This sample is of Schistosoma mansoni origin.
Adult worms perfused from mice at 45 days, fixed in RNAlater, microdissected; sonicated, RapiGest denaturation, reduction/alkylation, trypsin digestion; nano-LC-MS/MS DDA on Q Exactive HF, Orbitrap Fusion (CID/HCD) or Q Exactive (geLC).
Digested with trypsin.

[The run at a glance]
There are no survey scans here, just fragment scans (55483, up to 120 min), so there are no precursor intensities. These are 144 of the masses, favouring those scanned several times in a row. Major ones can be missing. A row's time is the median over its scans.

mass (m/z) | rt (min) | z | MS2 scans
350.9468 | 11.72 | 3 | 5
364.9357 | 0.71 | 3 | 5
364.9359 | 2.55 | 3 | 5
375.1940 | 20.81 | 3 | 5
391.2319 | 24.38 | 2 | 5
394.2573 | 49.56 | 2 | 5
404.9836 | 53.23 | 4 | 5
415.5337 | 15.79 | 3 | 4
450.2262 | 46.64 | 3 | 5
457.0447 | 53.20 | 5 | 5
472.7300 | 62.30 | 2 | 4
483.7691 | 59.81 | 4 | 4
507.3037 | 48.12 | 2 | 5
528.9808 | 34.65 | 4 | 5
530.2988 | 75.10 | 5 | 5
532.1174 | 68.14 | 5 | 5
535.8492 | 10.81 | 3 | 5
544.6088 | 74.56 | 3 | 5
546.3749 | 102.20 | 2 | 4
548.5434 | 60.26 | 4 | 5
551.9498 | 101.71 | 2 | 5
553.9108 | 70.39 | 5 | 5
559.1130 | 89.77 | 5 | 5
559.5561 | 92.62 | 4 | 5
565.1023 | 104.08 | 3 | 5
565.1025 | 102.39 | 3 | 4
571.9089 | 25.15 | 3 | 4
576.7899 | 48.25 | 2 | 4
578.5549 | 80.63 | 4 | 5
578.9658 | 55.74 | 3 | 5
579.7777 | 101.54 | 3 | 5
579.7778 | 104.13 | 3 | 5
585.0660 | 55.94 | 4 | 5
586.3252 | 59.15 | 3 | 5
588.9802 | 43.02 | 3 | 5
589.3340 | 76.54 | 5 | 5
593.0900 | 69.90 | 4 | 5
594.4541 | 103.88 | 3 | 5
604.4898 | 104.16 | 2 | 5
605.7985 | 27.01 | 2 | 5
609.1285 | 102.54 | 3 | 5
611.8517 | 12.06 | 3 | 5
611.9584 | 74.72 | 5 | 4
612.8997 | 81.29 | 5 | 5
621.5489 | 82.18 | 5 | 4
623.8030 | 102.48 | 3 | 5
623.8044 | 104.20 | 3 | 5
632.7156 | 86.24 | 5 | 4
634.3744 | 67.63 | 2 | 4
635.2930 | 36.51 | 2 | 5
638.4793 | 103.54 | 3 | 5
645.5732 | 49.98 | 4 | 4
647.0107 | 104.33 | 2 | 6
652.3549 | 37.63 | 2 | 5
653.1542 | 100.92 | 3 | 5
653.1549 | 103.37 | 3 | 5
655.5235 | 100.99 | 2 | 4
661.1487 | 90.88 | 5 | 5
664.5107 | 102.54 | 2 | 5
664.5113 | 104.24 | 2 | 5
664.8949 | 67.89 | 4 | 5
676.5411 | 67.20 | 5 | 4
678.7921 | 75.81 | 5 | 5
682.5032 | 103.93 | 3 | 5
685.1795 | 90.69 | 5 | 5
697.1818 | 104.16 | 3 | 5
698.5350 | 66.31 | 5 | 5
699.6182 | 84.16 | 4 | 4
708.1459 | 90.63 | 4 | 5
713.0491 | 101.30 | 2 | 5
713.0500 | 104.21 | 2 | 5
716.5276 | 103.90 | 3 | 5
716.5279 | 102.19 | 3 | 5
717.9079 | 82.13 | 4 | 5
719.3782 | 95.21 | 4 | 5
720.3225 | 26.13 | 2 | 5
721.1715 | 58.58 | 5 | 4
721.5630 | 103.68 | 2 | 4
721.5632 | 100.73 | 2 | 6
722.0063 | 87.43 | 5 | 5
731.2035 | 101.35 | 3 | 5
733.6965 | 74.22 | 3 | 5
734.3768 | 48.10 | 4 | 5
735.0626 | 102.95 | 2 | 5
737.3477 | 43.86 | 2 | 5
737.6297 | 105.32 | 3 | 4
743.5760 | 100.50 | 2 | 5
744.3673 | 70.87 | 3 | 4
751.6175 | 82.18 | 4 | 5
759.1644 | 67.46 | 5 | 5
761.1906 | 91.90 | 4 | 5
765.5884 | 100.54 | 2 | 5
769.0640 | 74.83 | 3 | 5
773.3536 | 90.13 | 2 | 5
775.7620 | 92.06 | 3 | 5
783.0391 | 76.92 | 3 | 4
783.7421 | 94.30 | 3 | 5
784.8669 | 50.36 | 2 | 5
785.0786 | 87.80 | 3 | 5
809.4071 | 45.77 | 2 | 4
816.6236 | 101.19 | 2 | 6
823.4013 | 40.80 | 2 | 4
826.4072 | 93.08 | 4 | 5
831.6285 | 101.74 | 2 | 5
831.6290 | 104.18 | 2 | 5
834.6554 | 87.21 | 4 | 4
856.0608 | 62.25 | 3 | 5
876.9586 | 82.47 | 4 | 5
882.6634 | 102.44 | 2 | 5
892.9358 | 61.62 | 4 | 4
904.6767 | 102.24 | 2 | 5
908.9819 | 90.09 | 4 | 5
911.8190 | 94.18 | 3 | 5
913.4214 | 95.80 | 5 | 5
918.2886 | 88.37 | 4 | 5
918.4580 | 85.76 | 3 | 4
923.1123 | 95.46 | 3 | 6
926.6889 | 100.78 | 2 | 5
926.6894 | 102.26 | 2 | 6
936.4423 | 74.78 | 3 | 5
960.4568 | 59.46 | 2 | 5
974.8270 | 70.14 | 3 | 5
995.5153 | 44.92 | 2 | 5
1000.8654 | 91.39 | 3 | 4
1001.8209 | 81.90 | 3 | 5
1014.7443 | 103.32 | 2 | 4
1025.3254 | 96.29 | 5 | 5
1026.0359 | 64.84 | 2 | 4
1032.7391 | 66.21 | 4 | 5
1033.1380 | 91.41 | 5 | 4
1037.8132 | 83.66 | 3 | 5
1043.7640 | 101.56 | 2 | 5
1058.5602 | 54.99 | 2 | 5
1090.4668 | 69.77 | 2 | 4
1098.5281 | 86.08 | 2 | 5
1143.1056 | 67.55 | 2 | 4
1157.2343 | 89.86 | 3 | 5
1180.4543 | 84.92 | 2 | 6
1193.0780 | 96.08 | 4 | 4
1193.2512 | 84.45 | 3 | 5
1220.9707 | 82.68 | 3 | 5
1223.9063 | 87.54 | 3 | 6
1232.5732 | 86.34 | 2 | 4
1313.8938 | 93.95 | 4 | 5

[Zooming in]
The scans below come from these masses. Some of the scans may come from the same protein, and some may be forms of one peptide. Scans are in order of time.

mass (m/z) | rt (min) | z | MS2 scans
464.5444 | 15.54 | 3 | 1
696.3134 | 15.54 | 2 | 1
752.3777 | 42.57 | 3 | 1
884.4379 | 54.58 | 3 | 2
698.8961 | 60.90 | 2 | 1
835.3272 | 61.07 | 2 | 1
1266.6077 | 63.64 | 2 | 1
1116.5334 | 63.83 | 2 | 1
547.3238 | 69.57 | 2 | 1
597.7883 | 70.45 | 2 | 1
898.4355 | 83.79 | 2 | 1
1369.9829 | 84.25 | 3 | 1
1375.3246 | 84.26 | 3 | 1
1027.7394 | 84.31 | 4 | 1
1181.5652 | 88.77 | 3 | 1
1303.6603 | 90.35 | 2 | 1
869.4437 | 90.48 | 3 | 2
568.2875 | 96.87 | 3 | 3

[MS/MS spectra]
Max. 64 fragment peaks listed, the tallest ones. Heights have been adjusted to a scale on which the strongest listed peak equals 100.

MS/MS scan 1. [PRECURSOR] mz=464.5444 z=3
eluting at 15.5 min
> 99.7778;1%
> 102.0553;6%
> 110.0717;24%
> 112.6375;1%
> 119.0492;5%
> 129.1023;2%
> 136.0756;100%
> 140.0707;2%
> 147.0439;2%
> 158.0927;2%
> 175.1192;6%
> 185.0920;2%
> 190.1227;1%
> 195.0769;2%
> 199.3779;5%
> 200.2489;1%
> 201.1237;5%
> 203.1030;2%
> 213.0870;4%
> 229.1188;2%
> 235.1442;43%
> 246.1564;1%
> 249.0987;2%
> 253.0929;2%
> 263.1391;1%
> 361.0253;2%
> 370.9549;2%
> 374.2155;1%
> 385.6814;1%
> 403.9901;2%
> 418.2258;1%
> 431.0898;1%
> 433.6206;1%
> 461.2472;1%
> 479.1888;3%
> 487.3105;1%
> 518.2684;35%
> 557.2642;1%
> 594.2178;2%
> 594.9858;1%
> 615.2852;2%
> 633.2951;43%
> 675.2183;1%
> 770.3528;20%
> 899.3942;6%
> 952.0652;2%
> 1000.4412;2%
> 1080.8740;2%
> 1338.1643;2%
Rank 1: YVETEHDGSQAR, near certain, 99%
Interpreted peaks:
y1	175.12
y2	246.16
y3	374.22
y4	461.25
y5	518.27
y6	633.30
y7	770.35
y7^2	385.68
y8	899.39
y9	1000.44
b2	263.14
y1-NH3	158.09
y6-H2O	615.29
a2	235.14
internal-VE-CO	201.12
internal-VE	229.12
internal-HD	253.09
immonium E	102.06
immonium H	110.07
immonium Y	136.08

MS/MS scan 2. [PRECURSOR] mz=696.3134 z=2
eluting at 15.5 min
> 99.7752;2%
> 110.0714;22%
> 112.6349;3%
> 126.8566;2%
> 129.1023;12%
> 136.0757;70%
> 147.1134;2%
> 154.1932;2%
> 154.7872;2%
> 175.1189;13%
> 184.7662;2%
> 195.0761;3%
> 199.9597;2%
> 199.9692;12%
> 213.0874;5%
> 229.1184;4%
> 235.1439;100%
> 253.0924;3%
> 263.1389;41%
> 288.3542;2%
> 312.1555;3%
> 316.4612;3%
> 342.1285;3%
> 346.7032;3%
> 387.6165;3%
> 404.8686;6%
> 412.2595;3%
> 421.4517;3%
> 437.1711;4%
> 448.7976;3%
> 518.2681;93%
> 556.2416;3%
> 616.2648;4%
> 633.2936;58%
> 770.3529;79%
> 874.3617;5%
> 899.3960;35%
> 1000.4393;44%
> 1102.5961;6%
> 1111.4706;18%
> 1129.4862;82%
The same neutral mass as scan 1, in a different charge state and at about the same time. Recurring here: scan 1's b2, y1, y5, y6, y7, y8 and y9.
Rank 1: YVETEHDGSQAR, near certain, 99%
Interpreted peaks:
y1	175.12
y5	518.27
y6	633.29
y7	770.35
y8	899.40
y9	1000.44
y10	1129.49
b2	263.14
b7	874.36
y6-NH3	616.26
y10-H2O	1111.47
y10-H2O^2	556.24
a2	235.14
internal-VE	229.12
internal-HD	253.09
immonium H	110.07
immonium Y	136.08

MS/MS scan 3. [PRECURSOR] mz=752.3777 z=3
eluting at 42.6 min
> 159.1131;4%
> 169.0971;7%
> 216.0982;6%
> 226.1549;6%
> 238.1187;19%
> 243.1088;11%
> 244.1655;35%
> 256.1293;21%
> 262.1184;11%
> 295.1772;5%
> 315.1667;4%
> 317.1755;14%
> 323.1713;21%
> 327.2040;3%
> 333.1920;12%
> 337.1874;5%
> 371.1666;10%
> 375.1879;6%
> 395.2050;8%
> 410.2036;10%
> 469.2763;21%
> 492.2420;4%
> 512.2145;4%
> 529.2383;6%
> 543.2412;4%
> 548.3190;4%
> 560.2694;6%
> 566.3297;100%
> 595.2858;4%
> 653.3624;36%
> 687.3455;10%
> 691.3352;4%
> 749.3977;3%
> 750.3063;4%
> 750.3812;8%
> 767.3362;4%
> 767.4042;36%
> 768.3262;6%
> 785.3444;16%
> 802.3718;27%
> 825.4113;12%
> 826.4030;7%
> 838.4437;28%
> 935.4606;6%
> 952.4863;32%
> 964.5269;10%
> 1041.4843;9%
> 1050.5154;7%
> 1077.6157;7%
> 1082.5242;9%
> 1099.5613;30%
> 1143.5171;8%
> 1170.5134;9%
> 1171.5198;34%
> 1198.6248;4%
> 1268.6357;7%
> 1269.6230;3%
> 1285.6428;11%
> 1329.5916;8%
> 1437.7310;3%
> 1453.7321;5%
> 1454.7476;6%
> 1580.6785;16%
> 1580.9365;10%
Rank 1: SSVTNANQPASVFNANSPPGAPK, very likely, 90%
Interpreted peaks:
y2	244.17
y5	469.28
y6	566.33
y7	653.36
y8	767.40
y9	838.44
y10	952.49
y11	1099.56
y12	1198.62
y13	1285.64
y15	1453.73
b4	375.19
b6	560.27
b8	802.37
y2-H2O	226.15
y8-H2O	749.40
y8-NH3	750.38
y10-NH3	935.46
y11-NH3	1082.52
y13-NH3	1268.64
b3-H2O	256.13
b6-NH3	543.24
b8-NH3	785.34
internal-PA	169.10
internal-TN	216.10
internal-NQ	243.11
internal-FN	262.12
internal-VTN	315.17
internal-PPGA	323.17
y15 iso1	1454.75

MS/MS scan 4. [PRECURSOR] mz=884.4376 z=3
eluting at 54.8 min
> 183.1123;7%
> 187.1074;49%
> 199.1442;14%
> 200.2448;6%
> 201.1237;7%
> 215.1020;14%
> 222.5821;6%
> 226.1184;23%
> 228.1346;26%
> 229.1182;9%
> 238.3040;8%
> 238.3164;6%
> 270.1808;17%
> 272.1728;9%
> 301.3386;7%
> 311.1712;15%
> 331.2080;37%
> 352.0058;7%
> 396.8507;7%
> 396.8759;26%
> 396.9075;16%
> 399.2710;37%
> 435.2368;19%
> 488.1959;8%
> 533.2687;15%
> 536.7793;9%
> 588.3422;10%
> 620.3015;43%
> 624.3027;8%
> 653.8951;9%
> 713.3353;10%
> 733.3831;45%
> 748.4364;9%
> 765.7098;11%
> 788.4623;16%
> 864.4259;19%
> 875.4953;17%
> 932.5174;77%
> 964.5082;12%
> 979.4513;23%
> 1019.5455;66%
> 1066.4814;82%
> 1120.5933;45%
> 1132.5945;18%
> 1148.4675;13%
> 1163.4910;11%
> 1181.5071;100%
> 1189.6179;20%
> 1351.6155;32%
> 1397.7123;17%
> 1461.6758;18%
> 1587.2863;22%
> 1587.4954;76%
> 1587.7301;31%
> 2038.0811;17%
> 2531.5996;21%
Rank 1: VVAFSQYPQYSC[Carbamidomethyl]TTSGSSLNTVVR, very likely, 90%
Interpreted peaks:
y5	588.34
y7	788.46
y8	875.50
y9	932.52
y10	1019.55
y11	1120.59
b2	199.14
b3	270.18

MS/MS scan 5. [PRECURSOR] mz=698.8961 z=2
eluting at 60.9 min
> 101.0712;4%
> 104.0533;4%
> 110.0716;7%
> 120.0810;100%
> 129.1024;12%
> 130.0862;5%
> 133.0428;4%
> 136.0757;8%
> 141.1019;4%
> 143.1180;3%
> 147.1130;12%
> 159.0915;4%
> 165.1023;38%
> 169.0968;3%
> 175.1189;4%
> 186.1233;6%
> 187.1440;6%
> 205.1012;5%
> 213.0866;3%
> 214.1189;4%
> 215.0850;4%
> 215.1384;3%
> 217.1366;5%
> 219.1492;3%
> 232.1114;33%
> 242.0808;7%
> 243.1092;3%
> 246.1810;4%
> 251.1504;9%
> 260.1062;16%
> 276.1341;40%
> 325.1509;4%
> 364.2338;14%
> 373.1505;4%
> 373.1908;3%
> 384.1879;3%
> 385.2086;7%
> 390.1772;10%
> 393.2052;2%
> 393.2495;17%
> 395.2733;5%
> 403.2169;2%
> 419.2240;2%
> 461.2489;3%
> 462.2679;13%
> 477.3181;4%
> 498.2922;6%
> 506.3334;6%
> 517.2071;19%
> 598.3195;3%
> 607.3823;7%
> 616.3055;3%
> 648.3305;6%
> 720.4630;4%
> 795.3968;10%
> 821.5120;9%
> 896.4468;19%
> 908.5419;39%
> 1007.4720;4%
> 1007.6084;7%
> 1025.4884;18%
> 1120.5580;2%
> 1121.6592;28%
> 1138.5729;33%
Rank 1: FQNVSTLTIFVK, near certain, 99%
Interpreted peaks:
y1	147.11
y2	246.18
y3	393.25
y4	506.33
y5	607.38
y6	720.46
y7	821.51
y8	908.54
y9	1007.61
y10	1121.66
b2	276.13
b3	390.18
y1-H2O	129.10
y1-NH3	130.09
b3-NH3	373.15
internal-NV-CO	186.12
internal-TL-CO	187.14
internal-NV	214.12
internal-TL	215.14
internal-QN	243.11
internal-STLT	403.22
immonium Q	101.07
immonium F	120.08
Probably co-isolated: C[Carbamidomethyl]VLETFADSLSR (2+, m/z 699.34): y1 175.12, b2 260.11, b3 373.19, y4 462.27, y6 648.33, y7 795.40, y8 896.45, y9 1025.49, y10 1138.57

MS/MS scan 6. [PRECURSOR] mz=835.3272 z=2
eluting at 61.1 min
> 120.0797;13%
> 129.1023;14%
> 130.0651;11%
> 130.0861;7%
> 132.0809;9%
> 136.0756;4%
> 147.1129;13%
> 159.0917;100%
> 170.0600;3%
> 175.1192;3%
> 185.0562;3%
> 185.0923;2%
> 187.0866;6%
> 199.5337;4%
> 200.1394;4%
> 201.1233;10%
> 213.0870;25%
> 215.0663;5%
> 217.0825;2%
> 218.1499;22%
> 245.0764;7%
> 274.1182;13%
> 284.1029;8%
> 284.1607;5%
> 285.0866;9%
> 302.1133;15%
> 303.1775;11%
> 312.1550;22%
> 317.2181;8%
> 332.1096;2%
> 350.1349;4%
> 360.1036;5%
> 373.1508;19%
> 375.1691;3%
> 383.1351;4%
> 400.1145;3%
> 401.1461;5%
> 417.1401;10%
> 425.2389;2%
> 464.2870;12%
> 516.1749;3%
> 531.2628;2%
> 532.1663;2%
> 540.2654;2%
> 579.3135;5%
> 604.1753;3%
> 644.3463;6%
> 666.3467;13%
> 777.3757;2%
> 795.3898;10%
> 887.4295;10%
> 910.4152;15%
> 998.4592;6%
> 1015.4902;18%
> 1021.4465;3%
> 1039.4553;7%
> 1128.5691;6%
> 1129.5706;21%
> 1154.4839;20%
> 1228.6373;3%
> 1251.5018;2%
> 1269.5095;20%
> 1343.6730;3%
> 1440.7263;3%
Rank 1: [Acetyl]-GDWDDEDESDFVAK, near certain, 99%
Interpreted peaks:
y1	147.11
y2	218.15
y3	317.22
y4	464.29
y5	579.31
y6	666.35
y7	795.39
y8	910.42
y9	1039.46
y10	1154.48
y11	1269.51
b2	215.07
b3	401.15
b4	516.17
y1-H2O	129.10
y1-NH3	130.09
y2-H2O	200.14
y2-NH3	201.12
y7-H2O	777.38
y9-H2O	1021.45
y11-H2O	1251.50
b3-H2O	383.14
a3	373.15
internal-ES	217.08
internal-DE	245.08
internal-DW-CO	274.12
internal-DW	302.11
internal-DES	332.11
internal-SDF	350.13
internal-DDE	360.10
internal-DWD	417.14
internal-DWDD	532.17
immonium F	120.08
immonium W	159.09
Probably co-isolated: DLPDVIQNELNNQR (2+, m/z 834.42): y1 175.12, y2 303.18, y4 531.26, b5 540.27, y5 644.35, y7 887.43, y8 1015.49, y9 1128.57

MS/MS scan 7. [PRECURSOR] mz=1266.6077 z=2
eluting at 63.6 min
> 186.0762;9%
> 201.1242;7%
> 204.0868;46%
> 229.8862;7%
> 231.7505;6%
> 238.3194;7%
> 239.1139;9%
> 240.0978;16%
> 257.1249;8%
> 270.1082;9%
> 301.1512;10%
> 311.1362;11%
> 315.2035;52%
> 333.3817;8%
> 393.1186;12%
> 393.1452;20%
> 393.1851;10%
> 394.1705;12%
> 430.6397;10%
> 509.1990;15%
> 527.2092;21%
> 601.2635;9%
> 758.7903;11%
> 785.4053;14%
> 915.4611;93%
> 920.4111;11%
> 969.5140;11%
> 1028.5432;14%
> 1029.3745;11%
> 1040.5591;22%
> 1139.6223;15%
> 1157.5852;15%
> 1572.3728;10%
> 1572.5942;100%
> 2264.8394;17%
Rank 1: N[Deamidated]GKIEIEAIAVQEESGSQGNESLE, very likely, 85%
Interpreted peaks:
y9	920.41
b3	301.15
b7	785.41
b9	969.51
b10	1040.56
b11	1139.62

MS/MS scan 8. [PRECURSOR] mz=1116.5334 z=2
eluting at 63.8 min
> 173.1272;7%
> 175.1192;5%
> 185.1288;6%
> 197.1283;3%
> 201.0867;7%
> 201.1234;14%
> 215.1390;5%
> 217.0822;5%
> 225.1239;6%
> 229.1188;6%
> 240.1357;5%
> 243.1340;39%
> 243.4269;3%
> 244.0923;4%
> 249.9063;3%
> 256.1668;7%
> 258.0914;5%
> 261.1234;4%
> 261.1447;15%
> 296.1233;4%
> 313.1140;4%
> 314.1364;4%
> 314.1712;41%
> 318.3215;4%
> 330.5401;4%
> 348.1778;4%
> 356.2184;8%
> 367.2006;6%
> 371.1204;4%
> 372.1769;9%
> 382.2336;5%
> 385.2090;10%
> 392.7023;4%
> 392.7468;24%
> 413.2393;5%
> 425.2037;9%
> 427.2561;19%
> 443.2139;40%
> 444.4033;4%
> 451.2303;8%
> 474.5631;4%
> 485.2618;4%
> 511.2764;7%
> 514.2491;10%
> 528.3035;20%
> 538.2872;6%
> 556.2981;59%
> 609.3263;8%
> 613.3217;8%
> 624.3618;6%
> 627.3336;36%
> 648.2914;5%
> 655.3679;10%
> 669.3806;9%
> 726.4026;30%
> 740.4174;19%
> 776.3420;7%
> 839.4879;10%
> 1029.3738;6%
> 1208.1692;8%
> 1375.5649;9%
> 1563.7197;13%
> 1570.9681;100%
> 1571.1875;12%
Against scan 7, this peptide measures about 300.15 Da lighter. Shifted by that mass: scan 7's b7 to 485.26 (b4 here), b9 to 669.38 (b6 here), b10 to 740.42 (b7 here), b11 to 839.49 (b8 here).
Rank 1: IEIEAIAVQEESGSQGNESLE, near certain, 99%
Interpreted peaks:
y2	261.14
y3	348.18
y7	776.34
b2	243.13
b3	356.22
b4	485.26
b5	556.30
b6	669.38
b7	740.42
b8	839.49
y13-H2O	1375.56
b2-H2O	225.12
b5-H2O	538.29
a2	215.14
a5	528.30
internal-AIA	256.17
internal-IEA	314.17
internal-EIE	372.18
internal-EAIA	385.21
internal-IEAI	427.26
internal-EIEA	443.21

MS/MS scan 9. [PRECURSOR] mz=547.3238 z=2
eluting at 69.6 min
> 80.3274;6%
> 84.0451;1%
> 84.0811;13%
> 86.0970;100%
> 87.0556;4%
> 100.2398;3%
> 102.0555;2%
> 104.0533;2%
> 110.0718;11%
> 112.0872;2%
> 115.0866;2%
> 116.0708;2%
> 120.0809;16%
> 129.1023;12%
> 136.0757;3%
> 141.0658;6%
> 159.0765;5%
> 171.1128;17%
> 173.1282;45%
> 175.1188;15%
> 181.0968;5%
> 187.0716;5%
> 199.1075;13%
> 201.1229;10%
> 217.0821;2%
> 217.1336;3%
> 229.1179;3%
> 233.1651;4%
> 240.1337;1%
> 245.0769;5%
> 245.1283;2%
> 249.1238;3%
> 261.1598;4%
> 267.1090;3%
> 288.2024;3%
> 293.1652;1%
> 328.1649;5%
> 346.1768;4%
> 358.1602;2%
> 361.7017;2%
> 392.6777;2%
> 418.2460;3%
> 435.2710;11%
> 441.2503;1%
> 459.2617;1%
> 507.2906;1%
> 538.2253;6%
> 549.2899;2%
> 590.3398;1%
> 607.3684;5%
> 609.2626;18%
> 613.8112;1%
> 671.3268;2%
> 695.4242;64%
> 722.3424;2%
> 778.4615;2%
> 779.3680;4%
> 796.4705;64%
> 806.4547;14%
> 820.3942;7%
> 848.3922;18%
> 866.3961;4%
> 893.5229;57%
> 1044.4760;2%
Rank 1: SLPTFIFLR, near certain, 99%
Interpreted peaks:
y1	175.12
y2	288.20
y3	435.27
y5	695.42
y6	796.47
y7	893.52
b2	201.12
y3-NH3	418.25
y6-H2O	778.46
a2	173.13
internal-PT-CO	171.11
internal-PT-H2O	181.10
internal-PT	199.11
internal-FI-CO	233.17
internal-TF	249.12
internal-FI	261.16
internal-PTF-H2O	328.16
internal-PTF	346.18
internal-LPTF	459.26
immonium L/I	86.10
immonium R-NH3	112.09
immonium F	120.08

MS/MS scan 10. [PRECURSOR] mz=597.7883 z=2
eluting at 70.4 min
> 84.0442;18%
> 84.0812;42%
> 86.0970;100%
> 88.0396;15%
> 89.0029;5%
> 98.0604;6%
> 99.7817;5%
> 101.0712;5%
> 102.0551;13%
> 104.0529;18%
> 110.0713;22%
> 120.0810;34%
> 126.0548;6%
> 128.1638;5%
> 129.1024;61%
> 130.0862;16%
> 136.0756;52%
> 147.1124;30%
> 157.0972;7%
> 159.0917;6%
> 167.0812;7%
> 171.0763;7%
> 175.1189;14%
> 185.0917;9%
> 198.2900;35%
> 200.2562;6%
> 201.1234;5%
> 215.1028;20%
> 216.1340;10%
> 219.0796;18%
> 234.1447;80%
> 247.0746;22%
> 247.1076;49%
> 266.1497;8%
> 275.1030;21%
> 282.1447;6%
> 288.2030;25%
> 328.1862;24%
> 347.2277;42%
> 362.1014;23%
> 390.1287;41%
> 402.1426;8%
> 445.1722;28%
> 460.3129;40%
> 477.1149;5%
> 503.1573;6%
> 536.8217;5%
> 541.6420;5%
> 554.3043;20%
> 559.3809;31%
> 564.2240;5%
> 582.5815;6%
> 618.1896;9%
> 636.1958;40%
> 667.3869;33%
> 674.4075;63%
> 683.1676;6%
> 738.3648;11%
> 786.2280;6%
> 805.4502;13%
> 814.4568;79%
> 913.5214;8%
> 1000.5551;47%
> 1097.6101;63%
Rank 1: [Gln->pyro-Glu]-QYDMDVLLSK, near certain, 99%
Interpreted peaks:
y1	147.11
y2	234.14
y3	347.23
y4	460.31
y5	559.38
y6	674.41
y7	805.45
b2	275.10
b3	390.13
b5	636.20
y1-H2O	129.10
y1-NH3	130.09
y2-H2O	216.13
b4-H2O	503.16
b5-H2O	618.19
a1	84.04
a2	247.11
internal-LS	201.12
internal-DV	215.10
internal-DM-CO	219.08
internal-DM	247.07
internal-DVL	328.19
internal-DMD	362.10
immonium K-NH3	84.08
immonium L/I	86.10
immonium D	88.04
immonium Q	101.07
immonium M	104.05
immonium Y	136.08

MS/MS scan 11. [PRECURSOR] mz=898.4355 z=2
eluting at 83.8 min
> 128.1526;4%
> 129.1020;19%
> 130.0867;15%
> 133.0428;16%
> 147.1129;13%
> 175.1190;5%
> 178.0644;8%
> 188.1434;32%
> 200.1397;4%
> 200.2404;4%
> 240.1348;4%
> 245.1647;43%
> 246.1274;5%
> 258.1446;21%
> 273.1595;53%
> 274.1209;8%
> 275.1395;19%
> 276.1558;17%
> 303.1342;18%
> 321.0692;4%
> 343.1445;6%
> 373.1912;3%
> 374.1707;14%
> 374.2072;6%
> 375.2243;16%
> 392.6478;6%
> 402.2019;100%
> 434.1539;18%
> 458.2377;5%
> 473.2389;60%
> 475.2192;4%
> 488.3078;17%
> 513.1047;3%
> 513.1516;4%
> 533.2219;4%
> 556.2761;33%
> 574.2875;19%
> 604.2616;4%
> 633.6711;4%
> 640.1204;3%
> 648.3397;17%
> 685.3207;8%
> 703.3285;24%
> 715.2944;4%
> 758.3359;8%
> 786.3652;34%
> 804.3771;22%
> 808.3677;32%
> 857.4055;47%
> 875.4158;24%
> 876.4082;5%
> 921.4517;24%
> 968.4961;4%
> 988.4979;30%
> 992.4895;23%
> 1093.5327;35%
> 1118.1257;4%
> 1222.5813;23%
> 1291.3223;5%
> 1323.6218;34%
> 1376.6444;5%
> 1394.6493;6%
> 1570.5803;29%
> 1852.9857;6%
Rank 1: RPNM[Oxidation]FNVLDHDFFK, very likely, 90%
Interpreted peaks:
y1	147.11
y4	556.28
y6	808.37
y7	921.45
b7	875.42
b8	988.50
y1-H2O	129.10
y1-NH3	130.09
b6-H2O	758.34
b7-H2O	857.41
b10-H2O	1222.58

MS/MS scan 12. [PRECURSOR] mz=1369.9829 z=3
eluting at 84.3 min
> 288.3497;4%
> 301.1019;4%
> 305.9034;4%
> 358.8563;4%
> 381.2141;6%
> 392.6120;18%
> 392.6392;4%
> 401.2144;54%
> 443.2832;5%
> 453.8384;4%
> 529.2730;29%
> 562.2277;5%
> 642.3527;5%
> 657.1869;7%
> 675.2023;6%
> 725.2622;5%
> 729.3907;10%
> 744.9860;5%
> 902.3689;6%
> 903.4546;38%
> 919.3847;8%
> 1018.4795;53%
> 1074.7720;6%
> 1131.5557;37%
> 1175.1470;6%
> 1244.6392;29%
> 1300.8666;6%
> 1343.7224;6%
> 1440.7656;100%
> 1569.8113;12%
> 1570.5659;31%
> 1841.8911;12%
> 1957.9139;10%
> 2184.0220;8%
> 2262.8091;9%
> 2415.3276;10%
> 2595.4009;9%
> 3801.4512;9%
Rank 1: unassigned

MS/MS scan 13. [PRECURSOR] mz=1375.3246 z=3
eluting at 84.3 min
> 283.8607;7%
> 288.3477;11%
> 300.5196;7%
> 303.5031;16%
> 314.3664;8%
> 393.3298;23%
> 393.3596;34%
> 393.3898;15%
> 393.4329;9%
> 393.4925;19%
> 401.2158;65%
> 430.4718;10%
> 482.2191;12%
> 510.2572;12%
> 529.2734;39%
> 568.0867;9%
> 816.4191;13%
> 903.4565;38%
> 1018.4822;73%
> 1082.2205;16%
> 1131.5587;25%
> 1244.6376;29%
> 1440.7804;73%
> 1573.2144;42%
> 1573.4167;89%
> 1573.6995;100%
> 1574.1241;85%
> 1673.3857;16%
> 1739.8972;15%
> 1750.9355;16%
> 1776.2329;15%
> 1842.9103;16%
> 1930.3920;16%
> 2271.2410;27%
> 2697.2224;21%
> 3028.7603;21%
Rank 1: unassigned

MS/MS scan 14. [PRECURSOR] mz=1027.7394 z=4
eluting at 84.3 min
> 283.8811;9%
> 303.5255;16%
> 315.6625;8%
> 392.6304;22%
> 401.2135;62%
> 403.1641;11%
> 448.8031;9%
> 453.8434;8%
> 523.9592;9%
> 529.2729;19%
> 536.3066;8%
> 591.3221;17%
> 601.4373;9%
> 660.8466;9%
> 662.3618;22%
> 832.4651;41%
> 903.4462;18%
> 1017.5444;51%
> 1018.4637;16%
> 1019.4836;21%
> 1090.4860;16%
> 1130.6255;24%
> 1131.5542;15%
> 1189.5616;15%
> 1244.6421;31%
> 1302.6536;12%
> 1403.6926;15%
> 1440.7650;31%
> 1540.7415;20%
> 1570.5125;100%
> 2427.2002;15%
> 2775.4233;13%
Rank 1: no confident match

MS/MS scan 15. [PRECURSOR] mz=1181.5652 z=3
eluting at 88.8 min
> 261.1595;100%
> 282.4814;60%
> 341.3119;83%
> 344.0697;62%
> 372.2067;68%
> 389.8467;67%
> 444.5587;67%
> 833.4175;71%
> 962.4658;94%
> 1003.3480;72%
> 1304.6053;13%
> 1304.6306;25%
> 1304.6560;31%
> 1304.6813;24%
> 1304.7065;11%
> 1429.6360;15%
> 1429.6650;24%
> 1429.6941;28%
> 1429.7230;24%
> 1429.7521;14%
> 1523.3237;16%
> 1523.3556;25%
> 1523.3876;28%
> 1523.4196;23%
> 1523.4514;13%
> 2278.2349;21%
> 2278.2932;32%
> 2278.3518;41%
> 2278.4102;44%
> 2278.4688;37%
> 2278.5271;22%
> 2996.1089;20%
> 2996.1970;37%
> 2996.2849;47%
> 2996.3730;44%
Rank 1: LFINQTSTPDFDSC[Carbamidomethyl]EIGEAIQTLELTEDDIK, toss-up, 60%
Interpreted peaks:
y7	833.42
y8	962.47
y11	1304.66
b2	261.16

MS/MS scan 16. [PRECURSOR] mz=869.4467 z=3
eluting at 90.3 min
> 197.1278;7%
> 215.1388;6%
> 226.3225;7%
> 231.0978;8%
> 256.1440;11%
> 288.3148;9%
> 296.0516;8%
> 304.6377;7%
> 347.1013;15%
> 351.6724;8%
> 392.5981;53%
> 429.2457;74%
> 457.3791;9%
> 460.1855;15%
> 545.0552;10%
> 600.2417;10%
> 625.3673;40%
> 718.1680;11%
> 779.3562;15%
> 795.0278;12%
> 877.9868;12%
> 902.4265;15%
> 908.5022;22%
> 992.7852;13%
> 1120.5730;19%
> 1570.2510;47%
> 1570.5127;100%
Rank 1: C[Carbamidomethyl]DALITDLLTELQPDPWPVPQGK, very likely, 90%
Interpreted peaks:
y4	429.25
y6	625.37
y8	908.50
y10	1120.57
b3	347.10
b4	460.19
b8	902.43
y5-NH3^2	256.14

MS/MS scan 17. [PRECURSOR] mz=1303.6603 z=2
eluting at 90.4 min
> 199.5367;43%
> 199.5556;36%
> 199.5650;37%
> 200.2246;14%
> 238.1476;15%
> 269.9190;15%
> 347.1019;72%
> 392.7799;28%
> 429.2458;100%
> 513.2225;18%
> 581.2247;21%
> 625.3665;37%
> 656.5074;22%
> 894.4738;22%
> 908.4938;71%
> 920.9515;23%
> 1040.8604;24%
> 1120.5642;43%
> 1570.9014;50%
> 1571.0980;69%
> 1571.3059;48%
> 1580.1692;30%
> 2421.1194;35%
The same neutral mass as scan 16, at another charge and at about the same time. Shared peaks include scan 16's b3, y4, y6 and y8.
Rank 1: C[Carbamidomethyl]DALITDLLTELQPDPWPVPQGK, toss-up, 60%
Interpreted peaks:
y4	429.25
y6	625.37
y8	908.49
b3	347.10

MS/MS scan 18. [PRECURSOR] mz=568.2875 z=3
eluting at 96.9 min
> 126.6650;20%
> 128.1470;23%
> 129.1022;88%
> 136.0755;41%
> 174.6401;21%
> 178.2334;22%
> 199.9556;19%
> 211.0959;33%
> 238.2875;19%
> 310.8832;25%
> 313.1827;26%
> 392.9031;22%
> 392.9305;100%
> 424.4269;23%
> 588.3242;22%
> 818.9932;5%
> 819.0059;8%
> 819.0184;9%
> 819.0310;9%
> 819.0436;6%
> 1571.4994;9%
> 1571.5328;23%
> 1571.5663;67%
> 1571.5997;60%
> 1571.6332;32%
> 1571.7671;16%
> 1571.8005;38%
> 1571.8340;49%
Rank 1: no confident match

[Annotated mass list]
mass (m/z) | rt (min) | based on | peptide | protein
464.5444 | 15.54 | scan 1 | YVETEHDGSQAR | Protein transport protein SEC23 (A0A3Q0KJQ2)
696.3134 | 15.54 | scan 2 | YVETEHDGSQAR | Protein transport protein SEC23 (A0A3Q0KJQ2)
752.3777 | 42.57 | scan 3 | SSVTNANQPASVFNANSPPGAPK | Protein transport protein SEC23 (A0A3Q0KJQ2)
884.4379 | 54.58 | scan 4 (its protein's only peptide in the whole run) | VVAFSQYPQYSC[Carbamidomethyl]TTSGSSLNTVVR | Ferrochelatase (A0A3Q0KN57) (rests on one peptide)
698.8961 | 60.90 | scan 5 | FQNVSTLTIFVK | Putative thioredoxin-like protein (G4VMK4)
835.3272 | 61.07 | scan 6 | [Acetyl]-GDWDDEDESDFVAK | Eukaryotic translation initiation factor 3 subunit J (A0A3Q0KCF8)
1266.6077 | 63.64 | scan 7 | N[Deamidated]GKIEIEAIAVQEESGSQGNESLE | Putative translation initiation inhibitor (G4VND5)
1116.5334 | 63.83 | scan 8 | IEIEAIAVQEESGSQGNESLE | Putative translation initiation inhibitor (G4VND5)
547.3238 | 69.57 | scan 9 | SLPTFIFLR | Putative thioredoxin-like protein (G4VMK4)
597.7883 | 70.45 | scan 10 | [Gln->pyro-Glu]-QYDMDVLLSK | Putative thioredoxin-like protein (G4VMK4)
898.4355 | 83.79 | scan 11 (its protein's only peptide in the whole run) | RPNM[Oxidation]FNVLDHDFFK | Serine/threonine-protein kinase PLK (Q5UES2) (rests on one peptide)
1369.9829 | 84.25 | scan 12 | unknown | -
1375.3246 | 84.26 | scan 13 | unknown | -
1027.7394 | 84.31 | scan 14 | unknown | -
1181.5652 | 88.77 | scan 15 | LFINQTSTPDFDSC[Carbamidomethyl]EIGEAIQTLELTEDDIK (uncertain) | Putative thioredoxin-like protein (G4VMK4), if the peptide is right
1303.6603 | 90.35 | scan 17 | C[Carbamidomethyl]DALITDLLTELQPDPWPVPQGK (uncertain) | Protein transport protein SEC23 (A0A3Q0KJQ2), if the peptide is right
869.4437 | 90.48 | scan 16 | C[Carbamidomethyl]DALITDLLTELQPDPWPVPQGK | Protein transport protein SEC23 (A0A3Q0KJQ2)
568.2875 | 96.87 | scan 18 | unknown | -

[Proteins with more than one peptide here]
- Scans 1, 2, 3 and 16: 3 peptides of Protein transport protein SEC23 (A0A3Q0KJQ2). These scans cover residues 207-229, 258-280 and 733-744 of its 797 residues. Scan 17 may belong here too.
- Scans 5, 9 and 10: 3 peptides of Putative thioredoxin-like protein (G4VMK4). These scans cover residues 80-88, 132-141 and 251-262 of its 303 residues. Scan 15 may belong here too.
- Scans 7 and 8: 2 peptides of Putative translation initiation inhibitor (G4VND5). These scans cover residues 105-128 of its 128 residues.